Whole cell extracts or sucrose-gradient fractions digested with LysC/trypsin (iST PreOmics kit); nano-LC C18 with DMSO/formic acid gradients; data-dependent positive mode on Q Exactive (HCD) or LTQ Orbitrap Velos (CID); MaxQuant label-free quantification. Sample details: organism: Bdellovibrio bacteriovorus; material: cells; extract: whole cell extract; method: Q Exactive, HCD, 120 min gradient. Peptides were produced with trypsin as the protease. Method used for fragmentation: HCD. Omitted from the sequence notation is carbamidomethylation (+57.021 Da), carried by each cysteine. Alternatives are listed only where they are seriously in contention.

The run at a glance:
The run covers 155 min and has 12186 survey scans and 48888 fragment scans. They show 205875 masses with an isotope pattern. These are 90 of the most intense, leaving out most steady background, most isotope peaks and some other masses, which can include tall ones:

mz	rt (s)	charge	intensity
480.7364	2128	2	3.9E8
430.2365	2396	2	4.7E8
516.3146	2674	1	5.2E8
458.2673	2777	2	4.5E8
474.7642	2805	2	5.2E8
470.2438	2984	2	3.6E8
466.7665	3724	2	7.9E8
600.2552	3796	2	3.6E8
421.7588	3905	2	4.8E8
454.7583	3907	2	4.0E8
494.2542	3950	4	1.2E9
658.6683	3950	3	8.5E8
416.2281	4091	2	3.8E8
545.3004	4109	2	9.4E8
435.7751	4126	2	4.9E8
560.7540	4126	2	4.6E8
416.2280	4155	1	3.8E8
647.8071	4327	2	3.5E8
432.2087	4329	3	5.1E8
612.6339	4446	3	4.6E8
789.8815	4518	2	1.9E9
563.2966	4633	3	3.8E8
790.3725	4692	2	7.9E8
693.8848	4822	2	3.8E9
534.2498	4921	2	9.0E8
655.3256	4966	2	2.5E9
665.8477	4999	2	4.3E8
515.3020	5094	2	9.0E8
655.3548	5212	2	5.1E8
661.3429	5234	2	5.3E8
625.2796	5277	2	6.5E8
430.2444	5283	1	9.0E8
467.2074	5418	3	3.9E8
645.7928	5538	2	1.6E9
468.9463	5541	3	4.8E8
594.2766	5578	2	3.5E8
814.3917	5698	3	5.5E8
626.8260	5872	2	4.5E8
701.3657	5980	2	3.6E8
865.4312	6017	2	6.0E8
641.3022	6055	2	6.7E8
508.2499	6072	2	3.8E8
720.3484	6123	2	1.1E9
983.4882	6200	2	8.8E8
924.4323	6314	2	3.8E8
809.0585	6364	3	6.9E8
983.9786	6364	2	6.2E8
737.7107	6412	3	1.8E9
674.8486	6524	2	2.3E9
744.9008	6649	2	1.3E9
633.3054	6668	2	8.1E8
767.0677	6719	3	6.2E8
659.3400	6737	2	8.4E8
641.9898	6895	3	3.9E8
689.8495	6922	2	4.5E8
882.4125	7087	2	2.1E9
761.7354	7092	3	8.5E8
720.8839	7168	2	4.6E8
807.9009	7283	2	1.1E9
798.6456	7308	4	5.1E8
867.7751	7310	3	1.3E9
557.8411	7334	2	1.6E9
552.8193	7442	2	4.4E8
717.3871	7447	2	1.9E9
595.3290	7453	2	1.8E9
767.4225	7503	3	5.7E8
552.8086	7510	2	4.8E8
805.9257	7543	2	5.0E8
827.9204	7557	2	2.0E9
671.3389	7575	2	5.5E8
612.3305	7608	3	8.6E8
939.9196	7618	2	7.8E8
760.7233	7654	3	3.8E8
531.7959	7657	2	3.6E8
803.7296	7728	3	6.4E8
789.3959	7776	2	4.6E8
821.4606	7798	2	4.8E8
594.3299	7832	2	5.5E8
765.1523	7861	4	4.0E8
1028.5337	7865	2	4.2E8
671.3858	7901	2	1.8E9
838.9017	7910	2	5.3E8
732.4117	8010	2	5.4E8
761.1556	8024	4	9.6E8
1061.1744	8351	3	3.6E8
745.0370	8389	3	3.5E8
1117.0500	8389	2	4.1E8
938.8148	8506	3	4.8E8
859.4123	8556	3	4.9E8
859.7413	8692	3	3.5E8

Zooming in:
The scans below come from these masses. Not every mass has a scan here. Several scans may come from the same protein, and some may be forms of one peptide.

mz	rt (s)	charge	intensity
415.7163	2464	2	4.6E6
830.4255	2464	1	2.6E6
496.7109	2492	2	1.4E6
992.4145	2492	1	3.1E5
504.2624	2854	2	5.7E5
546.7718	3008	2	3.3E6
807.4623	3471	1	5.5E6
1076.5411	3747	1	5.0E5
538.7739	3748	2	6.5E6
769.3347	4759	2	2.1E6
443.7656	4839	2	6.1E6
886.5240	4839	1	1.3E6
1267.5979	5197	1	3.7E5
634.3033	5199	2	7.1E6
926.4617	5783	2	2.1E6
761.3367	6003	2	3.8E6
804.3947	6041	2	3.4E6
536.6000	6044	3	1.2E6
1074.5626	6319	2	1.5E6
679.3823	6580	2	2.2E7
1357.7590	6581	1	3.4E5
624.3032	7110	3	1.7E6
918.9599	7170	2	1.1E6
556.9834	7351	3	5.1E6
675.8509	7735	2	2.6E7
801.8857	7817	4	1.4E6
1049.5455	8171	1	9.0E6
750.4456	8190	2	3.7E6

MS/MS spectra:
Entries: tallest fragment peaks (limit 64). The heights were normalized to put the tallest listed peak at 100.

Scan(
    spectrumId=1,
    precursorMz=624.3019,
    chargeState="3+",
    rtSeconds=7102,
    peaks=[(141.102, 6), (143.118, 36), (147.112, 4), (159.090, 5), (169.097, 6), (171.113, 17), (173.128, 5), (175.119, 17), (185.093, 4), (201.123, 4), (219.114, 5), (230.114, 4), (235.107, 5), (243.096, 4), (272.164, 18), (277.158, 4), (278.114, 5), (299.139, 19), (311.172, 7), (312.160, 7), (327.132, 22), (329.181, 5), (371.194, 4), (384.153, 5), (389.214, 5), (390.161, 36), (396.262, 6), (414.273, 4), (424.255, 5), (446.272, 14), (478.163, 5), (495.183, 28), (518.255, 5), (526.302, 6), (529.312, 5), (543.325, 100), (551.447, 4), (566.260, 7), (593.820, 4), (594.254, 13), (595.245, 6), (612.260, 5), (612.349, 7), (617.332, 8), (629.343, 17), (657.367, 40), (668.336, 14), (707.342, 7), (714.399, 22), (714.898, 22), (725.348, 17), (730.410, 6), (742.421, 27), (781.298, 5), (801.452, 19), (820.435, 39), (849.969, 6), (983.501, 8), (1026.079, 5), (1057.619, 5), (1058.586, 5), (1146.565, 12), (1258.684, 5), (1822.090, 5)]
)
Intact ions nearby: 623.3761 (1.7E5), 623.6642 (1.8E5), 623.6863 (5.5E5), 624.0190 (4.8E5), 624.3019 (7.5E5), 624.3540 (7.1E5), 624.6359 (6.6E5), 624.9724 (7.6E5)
Proposed peptide: EGPNDVIYYYNPSIAR, very strong, 99%
Identified fragments: SI-CO internal (173.13), y1+ (175.12), PS internal (185.09), SI internal (201.12), y5++ (272.16), YN internal (278.11), YY-CO internal (299.14), YY internal (327.13), GPND internal (384.15), y4+ (446.27), b5-H2O+ (495.18), y5-NH3+ (526.30), y5+ (543.33), b6-H2O+ (594.25), b6-NH3+ (595.25), b6+ (612.26), y6+ (657.37), b7-H2O+ (707.34), b7+ (725.35), y7+ (820.44), y8+ (983.50), y9+ (1146.57)

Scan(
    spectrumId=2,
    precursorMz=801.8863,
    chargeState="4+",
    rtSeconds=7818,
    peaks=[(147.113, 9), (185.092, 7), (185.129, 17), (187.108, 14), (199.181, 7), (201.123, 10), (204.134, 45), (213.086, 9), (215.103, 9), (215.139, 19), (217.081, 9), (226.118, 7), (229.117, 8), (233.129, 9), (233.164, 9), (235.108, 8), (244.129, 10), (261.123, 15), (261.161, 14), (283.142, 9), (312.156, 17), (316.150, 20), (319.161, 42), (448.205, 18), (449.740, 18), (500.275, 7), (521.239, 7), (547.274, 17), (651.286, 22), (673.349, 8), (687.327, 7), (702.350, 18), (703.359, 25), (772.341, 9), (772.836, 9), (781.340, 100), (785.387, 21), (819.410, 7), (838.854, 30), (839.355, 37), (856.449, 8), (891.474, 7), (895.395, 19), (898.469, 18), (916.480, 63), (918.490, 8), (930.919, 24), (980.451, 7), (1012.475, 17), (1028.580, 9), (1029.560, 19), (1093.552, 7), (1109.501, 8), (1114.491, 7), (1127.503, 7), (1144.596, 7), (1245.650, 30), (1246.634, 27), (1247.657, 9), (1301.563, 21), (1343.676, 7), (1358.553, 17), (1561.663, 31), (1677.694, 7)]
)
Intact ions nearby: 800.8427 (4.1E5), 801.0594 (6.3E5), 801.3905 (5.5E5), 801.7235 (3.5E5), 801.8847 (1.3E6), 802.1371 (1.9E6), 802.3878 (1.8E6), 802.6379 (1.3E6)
Proposed peptide: DKFPDVTLITDVALDPYSSDGHDGVVEN(+0.98)GK, very strong, 98%
Identified fragments: y1+ (147.11), PD-CO internal (185.09), AL internal (185.13), y2-NH3+ (187.11), VT internal (201.12), y2+ (204.13), PD internal (213.09), DV internal (215.10), TL internal (215.14), TD internal (217.08), b2-H2O+ (226.12), LD internal (229.12), PY-CO internal (233.13), b2+ (244.13), PY internal (261.12), PDV internal (312.16), DVT internal (316.15), y3+ (319.16), y4+ (448.21), b8-H2O++ (449.74), y15+++ (521.24), y5+ (547.27), y13++ (651.29), b6+ (702.35), y7+ (703.36), y15-H2O++ (772.34), y15-NH3++ (772.84), y15++ (781.34), b7-H2O+ (785.39), y16++ (838.85), y16++ 13C (839.36), y17++ (895.40), b8-H2O+ (898.47), b8+ (916.48), y18++ (930.92), y19++ (980.45), y10+ (1012.48), b9+ (1029.56), y11-H2O+ (1109.50), y11+ (1127.50), b11+ (1245.65), y13+ (1301.56), y15+ (1561.66)

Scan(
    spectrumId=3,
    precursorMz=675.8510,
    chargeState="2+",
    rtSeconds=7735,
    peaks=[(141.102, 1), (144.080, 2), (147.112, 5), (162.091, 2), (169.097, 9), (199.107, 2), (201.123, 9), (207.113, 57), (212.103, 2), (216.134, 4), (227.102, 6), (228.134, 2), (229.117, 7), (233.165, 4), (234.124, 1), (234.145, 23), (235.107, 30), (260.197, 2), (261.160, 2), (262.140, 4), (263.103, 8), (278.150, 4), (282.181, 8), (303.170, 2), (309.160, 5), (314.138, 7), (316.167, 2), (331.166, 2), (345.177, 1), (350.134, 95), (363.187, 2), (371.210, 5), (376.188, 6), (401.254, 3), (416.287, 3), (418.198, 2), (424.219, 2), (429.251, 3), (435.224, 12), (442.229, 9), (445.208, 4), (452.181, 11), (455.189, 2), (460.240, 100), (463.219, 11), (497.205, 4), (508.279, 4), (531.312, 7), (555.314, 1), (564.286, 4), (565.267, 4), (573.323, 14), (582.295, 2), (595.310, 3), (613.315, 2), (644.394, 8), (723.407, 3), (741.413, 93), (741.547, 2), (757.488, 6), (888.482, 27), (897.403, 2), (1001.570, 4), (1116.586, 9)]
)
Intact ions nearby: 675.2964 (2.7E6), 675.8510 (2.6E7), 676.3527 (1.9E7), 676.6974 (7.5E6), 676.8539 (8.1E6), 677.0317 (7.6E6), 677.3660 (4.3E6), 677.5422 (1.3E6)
Proposed peptide: SFDLFPALPESK, very strong, 99%
Identified fragments: PA-CO internal (141.10), y1+ (147.11), PA internal (169.10), PE-CO internal (199.11), DL-CO internal (201.12), a2+ (207.11), y2-H2O+ (216.13), PE internal (227.10), DL internal (229.12), LF-CO internal (233.17), y2+ (234.15), b2+ (235.11), LF internal (261.16), FD internal (263.10), PAL internal (282.18), FPA internal (316.17), y3-H2O+ (345.18), b3+ (350.13), y3+ (363.19), y7++ (371.21), FDL internal (376.19), LFPA internal (429.25), a4+ (435.22), y4-H2O+ (442.23), b4-H2O+ (445.21), y4+ (460.24), b4+ (463.22), PALPE internal (508.28), y5-H2O+ (555.31), y5+ (573.32), PALPES internal (595.31), y7-H2O+ (723.41), y7+ (741.41), y8+ (888.48), y9+ (1001.57), y10+ (1116.59)

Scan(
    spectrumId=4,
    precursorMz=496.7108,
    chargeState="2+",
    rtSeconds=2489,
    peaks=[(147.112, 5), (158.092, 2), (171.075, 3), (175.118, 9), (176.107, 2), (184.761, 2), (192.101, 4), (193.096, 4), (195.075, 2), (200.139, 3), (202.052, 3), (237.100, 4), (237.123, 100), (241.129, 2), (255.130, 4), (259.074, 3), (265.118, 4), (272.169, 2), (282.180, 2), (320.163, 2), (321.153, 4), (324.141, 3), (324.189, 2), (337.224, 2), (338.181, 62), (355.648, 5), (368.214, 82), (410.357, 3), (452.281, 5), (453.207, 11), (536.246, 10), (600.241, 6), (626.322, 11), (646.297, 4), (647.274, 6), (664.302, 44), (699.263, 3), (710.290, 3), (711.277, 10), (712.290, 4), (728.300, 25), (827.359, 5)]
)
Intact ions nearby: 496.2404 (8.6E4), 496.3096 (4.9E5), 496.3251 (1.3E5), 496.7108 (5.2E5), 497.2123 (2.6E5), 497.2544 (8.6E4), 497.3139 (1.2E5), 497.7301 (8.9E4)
Proposed peptide: TYQM(+15.99)DYR, very strong, 99%
Identified fragments: y1-NH3+ (158.09), y1+ (175.12), a2+ (237.12), b2+ (265.12), y2-NH3+ (321.15), y2+ (338.18), y5-H2O++ (355.65), y3+ (453.21), y4-CH4SO+ (536.25), y4+ (600.24), y5-CH4SO+ (664.30), y5-H2O+ (710.29), y5-NH3+ (711.28), y5+ (728.30), y6-CH4SO+ (827.36)

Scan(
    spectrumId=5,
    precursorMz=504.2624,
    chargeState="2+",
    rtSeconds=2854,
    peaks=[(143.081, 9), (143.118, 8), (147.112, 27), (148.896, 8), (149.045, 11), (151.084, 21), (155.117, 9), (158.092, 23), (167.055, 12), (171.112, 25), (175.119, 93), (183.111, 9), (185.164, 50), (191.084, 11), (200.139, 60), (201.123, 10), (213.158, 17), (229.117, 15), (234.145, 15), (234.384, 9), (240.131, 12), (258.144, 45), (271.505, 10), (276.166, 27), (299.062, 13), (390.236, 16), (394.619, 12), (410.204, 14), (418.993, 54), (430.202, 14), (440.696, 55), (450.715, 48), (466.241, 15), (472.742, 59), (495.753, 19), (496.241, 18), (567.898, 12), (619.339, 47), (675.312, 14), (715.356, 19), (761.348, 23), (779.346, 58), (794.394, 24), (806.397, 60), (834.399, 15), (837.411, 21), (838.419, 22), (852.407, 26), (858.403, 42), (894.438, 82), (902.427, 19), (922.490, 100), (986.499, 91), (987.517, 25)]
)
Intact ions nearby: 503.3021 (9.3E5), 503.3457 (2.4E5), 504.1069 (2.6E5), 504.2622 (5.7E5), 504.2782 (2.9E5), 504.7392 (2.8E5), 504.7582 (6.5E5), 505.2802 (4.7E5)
Proposed peptide: LGSMTQGVSK, very strong, 99%
Identified fragments: a2+ (143.12), y1+ (147.11), b2+ (171.11), y2+ (234.15), b3-H2O+ (240.13), b3+ (258.14), y4+ (390.24), y8-H2O++ (410.20), prec-NH3++ (495.75), y6+ (619.34), b7+ (675.31), y8+ (837.41), y8+ 13C (838.42), y9+ (894.44)

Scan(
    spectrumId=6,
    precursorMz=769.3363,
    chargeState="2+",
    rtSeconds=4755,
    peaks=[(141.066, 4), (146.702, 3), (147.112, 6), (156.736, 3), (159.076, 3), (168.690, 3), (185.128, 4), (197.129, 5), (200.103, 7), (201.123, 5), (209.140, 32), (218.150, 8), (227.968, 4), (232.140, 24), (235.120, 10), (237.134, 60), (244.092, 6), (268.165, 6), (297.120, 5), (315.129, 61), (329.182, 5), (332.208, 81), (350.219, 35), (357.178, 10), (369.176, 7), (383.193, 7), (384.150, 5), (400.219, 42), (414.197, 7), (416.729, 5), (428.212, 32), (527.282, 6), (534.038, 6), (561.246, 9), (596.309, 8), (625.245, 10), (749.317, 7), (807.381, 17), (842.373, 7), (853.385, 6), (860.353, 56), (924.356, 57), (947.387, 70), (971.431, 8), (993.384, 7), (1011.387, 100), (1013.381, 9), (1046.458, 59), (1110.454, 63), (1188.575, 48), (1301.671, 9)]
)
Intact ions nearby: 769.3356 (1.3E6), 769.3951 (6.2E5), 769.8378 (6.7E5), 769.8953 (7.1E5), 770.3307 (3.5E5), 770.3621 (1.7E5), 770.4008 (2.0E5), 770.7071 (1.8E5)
Proposed peptide: AGADIVSPSDMM(+15.99)DGR, weak, 50%; or AGADIVSPSDM(+15.99)MDGR, weak, 45%
Positional isomers that this scan does not fully resolve.
Identified fragments (first sequence): b3+ (200.10), y2+ (232.14), GAD internal (244.09), b4-H2O+ (297.12), b4+ (315.13), GADI internal (357.18), a5+ (400.22), b5+ (428.21), b6+ (527.28), y5-CH4SO+ (561.25), b7-H2O+ (596.31), y5+ (625.25), y8-CH4SO+ (860.35), y8+ (924.36), y9-CH4SO+ (947.39), y9-H2O+ (993.38), y9+ (1011.39), y10-CH4SO+ (1046.46), y10+ (1110.45)

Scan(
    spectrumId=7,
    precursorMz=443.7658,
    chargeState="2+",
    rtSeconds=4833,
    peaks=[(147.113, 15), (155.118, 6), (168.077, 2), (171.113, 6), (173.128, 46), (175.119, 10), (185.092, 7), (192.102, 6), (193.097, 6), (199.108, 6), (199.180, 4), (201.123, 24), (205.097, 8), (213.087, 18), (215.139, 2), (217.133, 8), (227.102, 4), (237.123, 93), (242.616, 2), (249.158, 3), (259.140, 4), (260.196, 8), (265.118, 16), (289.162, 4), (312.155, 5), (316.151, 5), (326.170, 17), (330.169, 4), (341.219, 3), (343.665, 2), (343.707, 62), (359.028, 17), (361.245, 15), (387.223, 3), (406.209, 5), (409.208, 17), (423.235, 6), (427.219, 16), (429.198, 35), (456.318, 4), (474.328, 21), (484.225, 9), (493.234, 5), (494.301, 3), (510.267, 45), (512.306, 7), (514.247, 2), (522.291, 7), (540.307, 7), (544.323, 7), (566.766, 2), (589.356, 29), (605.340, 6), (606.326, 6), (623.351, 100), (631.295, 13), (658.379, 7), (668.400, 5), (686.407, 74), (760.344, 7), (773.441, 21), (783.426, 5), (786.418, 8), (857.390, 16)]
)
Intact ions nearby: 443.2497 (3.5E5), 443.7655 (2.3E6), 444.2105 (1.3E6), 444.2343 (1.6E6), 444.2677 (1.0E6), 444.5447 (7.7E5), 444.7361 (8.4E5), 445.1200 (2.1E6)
Proposed peptide: LSPDLTLK, very strong, 99%
Identified fragments: y1+ (147.11), a2+ (173.13), b2+ (201.12), y2+ (260.20), PDL internal (326.17), y6++ (343.71), y3+ (361.25), y7++ (387.22), PDLT internal (427.22), y4-H2O+ (456.32), y4+ (474.33), y5+ (589.36), y6-H2O+ (668.40), y6+ (686.41), y7+ (773.44)

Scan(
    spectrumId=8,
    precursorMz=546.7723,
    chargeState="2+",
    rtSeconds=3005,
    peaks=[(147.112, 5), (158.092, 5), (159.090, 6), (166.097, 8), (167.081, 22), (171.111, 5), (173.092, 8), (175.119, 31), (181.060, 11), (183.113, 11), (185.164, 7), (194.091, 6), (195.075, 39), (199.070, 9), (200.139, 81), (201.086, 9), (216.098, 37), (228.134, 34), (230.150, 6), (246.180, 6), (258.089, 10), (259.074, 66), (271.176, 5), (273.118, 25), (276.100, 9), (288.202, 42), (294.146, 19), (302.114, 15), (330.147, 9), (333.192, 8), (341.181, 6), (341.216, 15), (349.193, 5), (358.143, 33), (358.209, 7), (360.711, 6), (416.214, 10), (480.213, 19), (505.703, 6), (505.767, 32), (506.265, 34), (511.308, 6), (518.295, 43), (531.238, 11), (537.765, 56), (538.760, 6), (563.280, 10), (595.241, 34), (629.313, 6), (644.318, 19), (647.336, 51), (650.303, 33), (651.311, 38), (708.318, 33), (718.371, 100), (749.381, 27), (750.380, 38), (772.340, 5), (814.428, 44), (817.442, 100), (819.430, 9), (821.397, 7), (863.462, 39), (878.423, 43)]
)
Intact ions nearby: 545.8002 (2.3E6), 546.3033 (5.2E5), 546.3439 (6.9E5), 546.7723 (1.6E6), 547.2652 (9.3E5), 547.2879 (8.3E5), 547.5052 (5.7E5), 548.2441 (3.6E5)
Proposed peptide: QM(+15.99)VAETELR, very strong, 99%
Identified fragments: y1-NH3+ (158.09), y1+ (175.12), b2-H2O+ (258.09), b2-NH3+ (259.07), y2-NH3+ (271.18), b2+ (276.10), y2+ (288.20), b3-NH3+ (358.14), y4+ (518.30), prec-H2O++ (537.77), y5-H2O+ (629.31), y5+ (647.34), y6+ (718.37), y7+ (817.44)

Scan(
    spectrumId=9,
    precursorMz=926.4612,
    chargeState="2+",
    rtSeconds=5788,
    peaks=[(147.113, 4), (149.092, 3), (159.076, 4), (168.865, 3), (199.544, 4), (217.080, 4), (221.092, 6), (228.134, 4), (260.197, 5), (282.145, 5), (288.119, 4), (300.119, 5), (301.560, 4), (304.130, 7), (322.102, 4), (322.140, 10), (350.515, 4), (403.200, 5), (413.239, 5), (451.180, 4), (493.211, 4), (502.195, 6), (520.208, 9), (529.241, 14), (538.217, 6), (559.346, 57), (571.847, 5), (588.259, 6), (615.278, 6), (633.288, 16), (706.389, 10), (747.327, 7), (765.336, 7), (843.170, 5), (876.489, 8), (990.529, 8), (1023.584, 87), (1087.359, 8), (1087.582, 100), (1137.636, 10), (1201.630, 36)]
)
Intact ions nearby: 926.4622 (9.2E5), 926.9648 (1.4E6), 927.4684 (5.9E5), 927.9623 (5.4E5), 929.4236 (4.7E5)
Proposed peptide: YGTESLNPNGLM(+15.99)PTTLK, very strong, 99%
Identified fragments: y1+ (147.11), GT internal (159.08), ES internal (217.08), b2+ (221.09), LN internal (228.13), y2+ (260.20), GTE internal (288.12), b3-H2O+ (304.13), b3+ (322.14), PTTL internal (413.24), b4+ (451.18), b5-H2O+ (520.21), PNGLM(+15.99) internal (529.24), b5+ (538.22), y5+ (559.35), b6-H2O+ (633.29), b7-H2O+ (747.33), b7+ (765.34), y8+ (876.49), y9+ (990.53), y10-CH4SO+ (1023.58), y10+ (1087.58), y11+ (1201.63)

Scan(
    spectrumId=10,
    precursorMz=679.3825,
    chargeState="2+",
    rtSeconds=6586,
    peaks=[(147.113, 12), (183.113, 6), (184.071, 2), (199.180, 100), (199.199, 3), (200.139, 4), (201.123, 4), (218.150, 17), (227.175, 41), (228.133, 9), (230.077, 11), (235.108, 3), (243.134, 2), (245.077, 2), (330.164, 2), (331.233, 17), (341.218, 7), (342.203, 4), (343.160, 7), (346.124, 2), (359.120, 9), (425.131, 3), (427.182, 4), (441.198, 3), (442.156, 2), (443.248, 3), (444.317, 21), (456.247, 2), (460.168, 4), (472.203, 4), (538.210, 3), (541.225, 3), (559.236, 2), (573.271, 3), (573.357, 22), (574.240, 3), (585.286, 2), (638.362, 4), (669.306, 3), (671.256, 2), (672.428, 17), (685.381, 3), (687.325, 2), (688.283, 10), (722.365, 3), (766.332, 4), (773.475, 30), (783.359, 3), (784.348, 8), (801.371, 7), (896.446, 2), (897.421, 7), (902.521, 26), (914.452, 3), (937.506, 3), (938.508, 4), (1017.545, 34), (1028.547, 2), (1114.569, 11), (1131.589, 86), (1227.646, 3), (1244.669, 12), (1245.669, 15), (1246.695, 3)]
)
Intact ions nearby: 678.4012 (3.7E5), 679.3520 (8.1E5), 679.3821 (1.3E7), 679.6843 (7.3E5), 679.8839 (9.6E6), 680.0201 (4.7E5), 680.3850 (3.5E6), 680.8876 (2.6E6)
Proposed peptide: ILNDETVELLAK, strong, 85%; or IINDETVEILAK, very weak, 10%
I/L variants: identical fragment masses.
Identified fragments (first sequence): y1+ (147.11), a2+ (199.18), y2-H2O+ (200.14), y2-NH3+ (201.12), y2+ (218.15), b2+ (227.18), LN internal (228.13), ND internal (230.08), EL internal (243.13), DE internal (245.08), ETV internal (330.16), y3+ (331.23), b3+ (341.22), VEL internal (342.20), LND internal (343.16), DET internal (346.12), NDE internal (359.12), y8-NH3++ (443.25), y4+ (444.32), b4+ (456.25), NDET internal (460.17), LNDE internal (472.20), y5+ (573.36), b5+ (585.29), b6-NH3+ (669.31), y6+ (672.43), y7+ (773.48), b8-NH3+ (897.42), y8+ (902.52), b8+ (914.45), y9+ (1017.55), y10-NH3+ (1114.57), y10+ (1131.59), y11-NH3+ (1227.65), y11+ (1244.67), y11+ 13C (1245.67)

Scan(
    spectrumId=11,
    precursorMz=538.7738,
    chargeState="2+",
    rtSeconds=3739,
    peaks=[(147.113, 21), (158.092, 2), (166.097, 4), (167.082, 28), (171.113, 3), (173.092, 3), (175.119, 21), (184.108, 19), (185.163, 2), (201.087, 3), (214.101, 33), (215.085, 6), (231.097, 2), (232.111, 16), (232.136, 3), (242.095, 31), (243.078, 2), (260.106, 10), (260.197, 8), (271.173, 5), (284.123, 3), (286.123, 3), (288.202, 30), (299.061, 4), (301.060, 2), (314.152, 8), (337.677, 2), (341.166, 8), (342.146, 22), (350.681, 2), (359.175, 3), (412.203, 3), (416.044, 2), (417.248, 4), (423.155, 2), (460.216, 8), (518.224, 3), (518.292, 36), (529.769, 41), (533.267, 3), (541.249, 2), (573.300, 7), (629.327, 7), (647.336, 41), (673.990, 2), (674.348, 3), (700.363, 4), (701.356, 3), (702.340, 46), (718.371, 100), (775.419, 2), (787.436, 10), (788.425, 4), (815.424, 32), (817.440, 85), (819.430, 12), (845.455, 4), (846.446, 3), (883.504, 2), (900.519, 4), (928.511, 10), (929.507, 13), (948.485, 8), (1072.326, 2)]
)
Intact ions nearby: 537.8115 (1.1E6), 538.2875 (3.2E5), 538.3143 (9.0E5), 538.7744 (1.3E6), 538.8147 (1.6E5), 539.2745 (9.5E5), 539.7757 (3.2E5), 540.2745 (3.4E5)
Against scan 8, this peptide measures about 16.00 Da lighter. The peaks in common include that scan's y1+, y2+, y4+, y5+, y6+ and y7+. Shifted by that mass: scan 8's b2+ to 260.11.
Proposed peptide: QMVAETELR, very strong, 99%
Identified fragments: y1-NH3+ (158.09), VA internal (171.11), AE-CO internal (173.09), y1+ (175.12), AE internal (201.09), ET internal (231.10), a2+ (232.11), b2-H2O+ (242.10), b2-NH3+ (243.08), b2+ (260.11), y2-NH3+ (271.17), y2+ (288.20), b3-H2O+ (341.17), b3-NH3+ (342.15), y6-H2O++ (350.68), b3+ (359.18), b4-H2O+ (412.20), y3+ (417.25), y4+ (518.29), prec-H2O++ (529.77), b5-H2O+ (541.25), y5-H2O+ (629.33), y5+ (647.34), y6-H2O+ (700.36), y6+ (718.37), y7+ (817.44), y8+ (948.49)

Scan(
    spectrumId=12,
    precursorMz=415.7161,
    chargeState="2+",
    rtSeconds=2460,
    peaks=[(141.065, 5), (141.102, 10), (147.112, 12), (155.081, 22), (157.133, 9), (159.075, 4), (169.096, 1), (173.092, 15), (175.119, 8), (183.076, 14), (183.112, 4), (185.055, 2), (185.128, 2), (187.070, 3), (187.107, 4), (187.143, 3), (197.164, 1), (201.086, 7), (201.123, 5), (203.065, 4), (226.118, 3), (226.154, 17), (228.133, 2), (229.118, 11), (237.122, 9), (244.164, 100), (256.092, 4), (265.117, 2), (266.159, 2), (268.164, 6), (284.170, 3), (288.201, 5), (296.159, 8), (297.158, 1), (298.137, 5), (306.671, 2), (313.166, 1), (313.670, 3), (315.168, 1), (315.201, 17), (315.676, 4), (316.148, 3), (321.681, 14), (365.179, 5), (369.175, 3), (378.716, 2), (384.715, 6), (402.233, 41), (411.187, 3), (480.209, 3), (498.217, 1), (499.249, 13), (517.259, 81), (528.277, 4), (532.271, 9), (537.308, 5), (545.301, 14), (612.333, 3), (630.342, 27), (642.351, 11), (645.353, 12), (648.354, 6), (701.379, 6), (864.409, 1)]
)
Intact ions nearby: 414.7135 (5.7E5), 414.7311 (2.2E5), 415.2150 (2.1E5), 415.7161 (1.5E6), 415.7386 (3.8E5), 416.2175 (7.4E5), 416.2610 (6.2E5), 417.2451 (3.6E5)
Proposed peptide: EALDSAPK, very strong, 99%
Identified fragments: SA-H2O internal (141.07), AP-CO internal (141.10), y1+ (147.11), AL-CO internal (157.13), SA internal (159.08), AP internal (169.10), a2+ (173.09), b2-H2O+ (183.08), DS-H2O internal (185.06), AL internal (185.13), b2+ (201.09), LD-CO internal (201.12), DS internal (203.07), y2-H2O+ (226.15), LD internal (229.12), y2+ (244.16), b3-H2O+ (296.16), LDS-H2O internal (298.14), y6-H2O++ (306.67), y3+ (315.20), y6++ (315.68), LDS internal (316.15), y4+ (402.23), b4-H2O+ (411.19), b5-H2O+ (498.22), y5-H2O+ (499.25), y5+ (517.26), y6-H2O+ (612.33), y6+ (630.34), y7+ (701.38)

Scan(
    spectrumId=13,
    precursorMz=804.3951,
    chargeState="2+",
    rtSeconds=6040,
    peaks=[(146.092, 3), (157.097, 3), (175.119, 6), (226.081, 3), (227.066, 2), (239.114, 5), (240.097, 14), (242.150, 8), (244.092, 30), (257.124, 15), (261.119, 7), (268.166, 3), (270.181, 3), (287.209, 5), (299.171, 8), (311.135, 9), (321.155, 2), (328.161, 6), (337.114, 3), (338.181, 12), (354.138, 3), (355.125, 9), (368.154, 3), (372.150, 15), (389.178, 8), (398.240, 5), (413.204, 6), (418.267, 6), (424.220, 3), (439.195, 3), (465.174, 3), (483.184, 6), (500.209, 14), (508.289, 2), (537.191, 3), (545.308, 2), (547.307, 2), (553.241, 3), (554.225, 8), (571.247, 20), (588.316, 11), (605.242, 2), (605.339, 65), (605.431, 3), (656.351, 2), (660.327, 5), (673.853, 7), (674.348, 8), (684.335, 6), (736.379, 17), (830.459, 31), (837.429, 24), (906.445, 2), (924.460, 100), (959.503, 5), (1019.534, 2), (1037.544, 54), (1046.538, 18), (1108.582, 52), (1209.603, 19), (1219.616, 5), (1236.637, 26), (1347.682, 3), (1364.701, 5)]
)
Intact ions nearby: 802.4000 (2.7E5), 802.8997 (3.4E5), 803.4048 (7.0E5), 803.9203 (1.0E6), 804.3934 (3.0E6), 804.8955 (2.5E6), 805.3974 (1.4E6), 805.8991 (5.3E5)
Proposed peptide: DQQQAISTMPGIYR, very strong, 99%
Identified fragments: y1+ (175.12), b2-H2O+ (226.08), b2-NH3+ (227.07), b2+ (244.09), QQ internal (257.12), PGI internal (268.17), y2-NH3+ (321.16), QQA internal (328.16), y2+ (338.18), b3-H2O+ (354.14), b3-NH3+ (355.13), b3+ (372.15), b4-NH3+ (483.18), b4+ (500.21), y4+ (508.29), b5-H2O+ (553.24), b5-NH3+ (554.23), b5+ (571.25), y5-NH3+ (588.32), y5+ (605.34), y12-H2O++ (673.85), y12-H2O++ 13C (674.35), b6+ (684.34), y6+ (736.38), y7+ (837.43), y8-H2O+ (906.45), y8+ (924.46), y9-H2O+ (1019.53), y9+ (1037.54), y10+ (1108.58), y11-NH3+ (1219.62), y11+ (1236.64), y12-NH3+ (1347.68), y12+ (1364.70)
Probable co-eluting peptide: VGLQYSEPSVESALK [z=2] - b2+ (157.10), b3+ (270.18), b4+ (398.24), y4+ (418.27), y5+ (547.31), y8+ (830.46), y9+ (959.50), y10+ (1046.54), y11+ (1209.60)

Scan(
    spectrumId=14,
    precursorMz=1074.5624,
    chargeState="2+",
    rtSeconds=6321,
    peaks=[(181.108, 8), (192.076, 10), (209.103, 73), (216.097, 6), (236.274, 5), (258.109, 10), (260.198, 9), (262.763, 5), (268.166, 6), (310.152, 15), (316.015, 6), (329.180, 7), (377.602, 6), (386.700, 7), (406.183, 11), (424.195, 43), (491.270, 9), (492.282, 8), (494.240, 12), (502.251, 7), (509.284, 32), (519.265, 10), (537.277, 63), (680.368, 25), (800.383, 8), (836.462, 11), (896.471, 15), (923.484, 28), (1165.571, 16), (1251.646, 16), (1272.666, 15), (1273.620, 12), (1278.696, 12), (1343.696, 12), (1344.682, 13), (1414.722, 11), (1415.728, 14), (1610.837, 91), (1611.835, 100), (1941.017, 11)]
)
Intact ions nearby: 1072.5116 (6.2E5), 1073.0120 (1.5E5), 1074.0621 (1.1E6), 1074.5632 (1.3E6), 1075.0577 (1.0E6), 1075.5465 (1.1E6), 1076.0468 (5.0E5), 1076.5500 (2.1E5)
Proposed peptide: AHTNLPVAAYNVSGEYSLIK with an M+1 precursor, strong, 90%
Identified fragments: a2+ (181.11), b2+ (209.10), TN internal (216.10), y2+ (260.20), PVA internal (268.17), b3+ (310.15), TNL internal (329.18), b4-H2O+ (406.18), b4+ (424.20), a5+ (509.28), b5-H2O+ (519.27), b5+ (537.28), y8+ (896.47), b12+ (1251.65), y12+ (1343.70), y13+ (1414.72), y13+ 13C (1415.73), y15+ (1610.84), y15+ 13C (1611.84)

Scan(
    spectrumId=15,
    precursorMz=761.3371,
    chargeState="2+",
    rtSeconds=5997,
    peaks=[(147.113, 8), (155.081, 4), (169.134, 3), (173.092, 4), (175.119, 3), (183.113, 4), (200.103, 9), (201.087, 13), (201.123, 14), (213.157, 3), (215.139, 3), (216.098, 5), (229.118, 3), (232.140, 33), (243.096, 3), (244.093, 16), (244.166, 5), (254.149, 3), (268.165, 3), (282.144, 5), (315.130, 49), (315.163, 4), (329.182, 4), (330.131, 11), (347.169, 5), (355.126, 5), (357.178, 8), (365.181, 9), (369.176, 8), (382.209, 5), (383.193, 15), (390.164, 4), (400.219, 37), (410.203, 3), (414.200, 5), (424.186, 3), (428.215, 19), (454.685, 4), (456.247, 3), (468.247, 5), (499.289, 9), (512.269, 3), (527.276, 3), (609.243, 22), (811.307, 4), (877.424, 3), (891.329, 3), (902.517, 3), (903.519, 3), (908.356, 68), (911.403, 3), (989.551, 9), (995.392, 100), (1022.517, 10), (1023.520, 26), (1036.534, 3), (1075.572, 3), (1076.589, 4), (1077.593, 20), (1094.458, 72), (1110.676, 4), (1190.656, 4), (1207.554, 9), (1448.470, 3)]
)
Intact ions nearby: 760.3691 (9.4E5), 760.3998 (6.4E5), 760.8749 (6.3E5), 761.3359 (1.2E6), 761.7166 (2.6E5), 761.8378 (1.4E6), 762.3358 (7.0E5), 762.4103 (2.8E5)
Proposed peptide: AGADIVSPSDMMDGR, very strong, 99%
Identified fragments: y1+ (175.12), b3+ (200.10), DI-CO internal (201.12), DI internal (229.12), y2+ (232.14), GAD internal (244.09), b4+ (315.13), y3+ (347.17), GADI internal (357.18), a5+ (400.22), b5-H2O+ (410.20), b5+ (428.22), y8++ (454.69), a6+ (499.29), b6+ (527.28), y5+ (609.24), y7+ (811.31), y8-NH3+ (891.33), y8+ (908.36), y9+ (995.39), y10+ (1094.46), y11+ (1207.55)

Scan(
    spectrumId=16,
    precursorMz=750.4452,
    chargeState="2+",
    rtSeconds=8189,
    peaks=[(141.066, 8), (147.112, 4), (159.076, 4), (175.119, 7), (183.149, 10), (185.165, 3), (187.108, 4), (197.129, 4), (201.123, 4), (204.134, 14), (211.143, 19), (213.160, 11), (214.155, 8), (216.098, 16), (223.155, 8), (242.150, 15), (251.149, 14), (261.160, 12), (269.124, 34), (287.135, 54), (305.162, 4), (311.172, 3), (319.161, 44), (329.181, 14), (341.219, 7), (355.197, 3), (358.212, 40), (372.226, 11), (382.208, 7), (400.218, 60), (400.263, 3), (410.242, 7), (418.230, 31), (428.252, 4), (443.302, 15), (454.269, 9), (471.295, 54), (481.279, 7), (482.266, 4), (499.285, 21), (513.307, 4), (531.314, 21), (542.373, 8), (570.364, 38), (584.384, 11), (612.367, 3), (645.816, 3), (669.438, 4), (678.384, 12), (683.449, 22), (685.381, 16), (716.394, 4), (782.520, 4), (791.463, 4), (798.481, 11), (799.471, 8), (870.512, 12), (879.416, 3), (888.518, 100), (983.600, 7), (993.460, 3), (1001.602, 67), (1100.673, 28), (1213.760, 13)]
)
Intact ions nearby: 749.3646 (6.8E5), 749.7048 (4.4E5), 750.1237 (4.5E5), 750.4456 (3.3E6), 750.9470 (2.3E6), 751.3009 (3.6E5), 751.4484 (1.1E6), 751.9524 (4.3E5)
Proposed peptide: ASQLVLPLFLVDGK, very strong, 99%
Identified fragments: b2-H2O+ (141.07), y1+ (147.11), b2+ (159.08), LP-CO internal (183.15), LV-CO internal (185.17), y2-NH3+ (187.11), y2+ (204.13), LP internal (211.14), LV internal (213.16), QL-CO internal (214.16), SQ internal (216.10), QL internal (242.15), LF internal (261.16), b3-H2O+ (269.12), b3+ (287.14), SQL-H2O internal (311.17), y3+ (319.16), SQL internal (329.18), QLV internal (341.22), PLF internal (358.21), a4+ (372.23), b4-H2O+ (382.21), b4+ (400.22), y4+ (418.23), SQLV internal (428.25), a5+ (471.30), b5-H2O+ (481.28), b5-NH3+ (482.27), b5+ (499.29), y5-H2O+ (513.31), y5+ (531.31), PLFLV internal (570.36), b6+ (612.37), y6+ (678.38), y7+ (791.46), y8-H2O+ (870.51), y8+ (888.52), y9-H2O+ (983.60), y9+ (1001.60), y10+ (1100.67), y11+ (1213.76)

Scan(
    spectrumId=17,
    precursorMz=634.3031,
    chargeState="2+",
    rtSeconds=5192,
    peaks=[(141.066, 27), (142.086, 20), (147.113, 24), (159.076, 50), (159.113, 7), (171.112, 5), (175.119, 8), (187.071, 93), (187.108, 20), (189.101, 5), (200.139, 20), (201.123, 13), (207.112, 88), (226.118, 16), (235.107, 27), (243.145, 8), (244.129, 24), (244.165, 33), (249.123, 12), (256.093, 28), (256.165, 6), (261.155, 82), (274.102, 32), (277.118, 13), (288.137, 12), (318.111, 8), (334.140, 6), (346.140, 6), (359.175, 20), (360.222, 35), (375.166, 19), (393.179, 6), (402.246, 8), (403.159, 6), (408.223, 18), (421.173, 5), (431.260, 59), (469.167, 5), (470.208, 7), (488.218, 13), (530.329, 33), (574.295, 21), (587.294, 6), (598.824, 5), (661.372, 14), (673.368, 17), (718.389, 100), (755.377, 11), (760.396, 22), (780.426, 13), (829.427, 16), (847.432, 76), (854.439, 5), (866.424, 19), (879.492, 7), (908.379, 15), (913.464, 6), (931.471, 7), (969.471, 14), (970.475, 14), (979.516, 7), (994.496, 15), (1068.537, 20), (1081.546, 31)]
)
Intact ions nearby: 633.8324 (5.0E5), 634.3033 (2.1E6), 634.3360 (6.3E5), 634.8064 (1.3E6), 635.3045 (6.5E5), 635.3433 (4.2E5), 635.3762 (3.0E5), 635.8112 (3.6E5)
Proposed peptide: GESFEGMVAVNK, very strong, 99%
Identified fragments: y1+ (147.11), a2+ (159.08), VA internal (171.11), b2+ (187.07), SF-CO internal (207.11), SF internal (235.11), y2-H2O+ (243.15), y2-NH3+ (244.13), FE-CO internal (249.12), b3-H2O+ (256.09), y2+ (261.16), b3+ (274.10), FE internal (277.12), GMV internal (288.14), EGM internal (318.11), FEG internal (334.14), GMVA internal (359.18), y3+ (360.22), a4+ (393.18), b4-H2O+ (403.16), b4+ (421.17), y4+ (431.26), y5+ (530.33), y6+ (661.37), y7+ (718.39), y8-H2O+ (829.43), y8+ (847.43), b9+ (908.38), y9+ (994.50)

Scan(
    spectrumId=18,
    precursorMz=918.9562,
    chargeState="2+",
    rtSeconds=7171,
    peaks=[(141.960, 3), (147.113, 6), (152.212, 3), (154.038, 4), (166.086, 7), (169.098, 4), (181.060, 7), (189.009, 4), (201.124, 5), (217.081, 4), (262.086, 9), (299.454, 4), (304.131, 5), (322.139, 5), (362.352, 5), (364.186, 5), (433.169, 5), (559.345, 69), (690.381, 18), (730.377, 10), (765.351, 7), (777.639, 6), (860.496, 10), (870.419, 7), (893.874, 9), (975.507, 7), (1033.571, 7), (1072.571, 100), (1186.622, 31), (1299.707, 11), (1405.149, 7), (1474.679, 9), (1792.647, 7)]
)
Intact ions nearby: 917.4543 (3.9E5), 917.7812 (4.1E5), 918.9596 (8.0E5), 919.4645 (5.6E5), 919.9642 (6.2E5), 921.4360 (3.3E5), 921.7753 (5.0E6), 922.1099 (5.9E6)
Compared with scan 9, the neutral mass is about 15.01 Da lighter. The peaks in common include scan 9's b3+, b7+, y1+ and y5+. Shifted by that mass: that scan's y9+ to 975.51, y10+ to 1072.57, y11+ to 1186.62.
Proposed peptide: YGTESLNPN(+0.98)GLMPTTLK, very strong, 98%
Identified fragments: y1+ (147.11), SL internal (201.12), ES internal (217.08), b3-H2O+ (304.13), b3+ (322.14), b4-H2O+ (433.17), y5+ (559.35), y6+ (690.38), b7+ (765.35), y8+ (860.50), y9+ (975.51), y10+ (1072.57), y11+ (1186.62), y12+ (1299.71)

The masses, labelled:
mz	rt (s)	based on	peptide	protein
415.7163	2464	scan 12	EALDSAPK	hemB
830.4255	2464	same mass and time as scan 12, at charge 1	EALDSAPK	hemB
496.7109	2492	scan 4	TYQM(+15.99)DYR	hemB
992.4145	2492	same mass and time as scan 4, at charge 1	TYQM(+15.99)DYR	hemB
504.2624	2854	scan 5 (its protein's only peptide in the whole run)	LGSMTQGVSK	RNA polymerase sigma factor 70 region 4 type 2 domain-containing protein (Q6MR83) (rests on one peptide)
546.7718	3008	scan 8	QM(+15.99)VAETELR	hemB
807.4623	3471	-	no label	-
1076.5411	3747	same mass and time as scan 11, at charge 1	QMVAETELR	hemB
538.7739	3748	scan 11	QMVAETELR	hemB
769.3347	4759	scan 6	AGADIVSPSDMM(+15.99)DGR (site uncertain)	hemB
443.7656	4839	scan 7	LSPDLTLK	hemB
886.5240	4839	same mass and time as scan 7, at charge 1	LSPDLTLK	hemB
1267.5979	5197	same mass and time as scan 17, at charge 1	GESFEGMVAVNK	cwlJ
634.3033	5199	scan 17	GESFEGMVAVNK	cwlJ
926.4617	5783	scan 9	YGTESLNPNGLM(+15.99)PTTLK	hemB
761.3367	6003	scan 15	AGADIVSPSDMMDGR	hemB
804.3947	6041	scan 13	DQQQAISTMPGIYR	hemB
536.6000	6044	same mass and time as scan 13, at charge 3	DQQQAISTMPGIYR	hemB
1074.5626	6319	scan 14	AHTNLPVAAYNVSGEYSLIK with an M+1 precursor	hemB
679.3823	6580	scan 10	ILNDETVELLAK	hemB
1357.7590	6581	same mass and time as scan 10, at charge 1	ILNDETVELLAK	hemB
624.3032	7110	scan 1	EGPNDVIYYYNPSIAR	cwlJ
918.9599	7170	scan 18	YGTESLNPN(+0.98)GLMPTTLK	hemB
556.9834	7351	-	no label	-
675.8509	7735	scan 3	SFDLFPALPESK	hemB
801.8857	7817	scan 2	DKFPDVTLITDVALDPYSSDGHDGVVEN(+0.98)GK	hemB
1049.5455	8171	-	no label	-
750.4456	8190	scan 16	ASQLVLPLFLVDGK	hemB

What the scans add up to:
- Scans 1 and 17: 2 peptides of Probable cell wall hydrolase (cwlJ, Q6MP72). These scans cover residues 83-94 and 154-169 of its 221 residues.
- Scans 2, 3, 4, 6, 7, 8, 9, 10, 11, 12, 13, 14, 15, 16 and 18: 12 peptides of Delta-aminolevulinic acid dehydratase (hemB, Q6MHU2). These scans cover residues 30-74, 86-97, 101-117, 121-162, 170-184, 219-226, 232-238 and 275-294 of its 340 residues.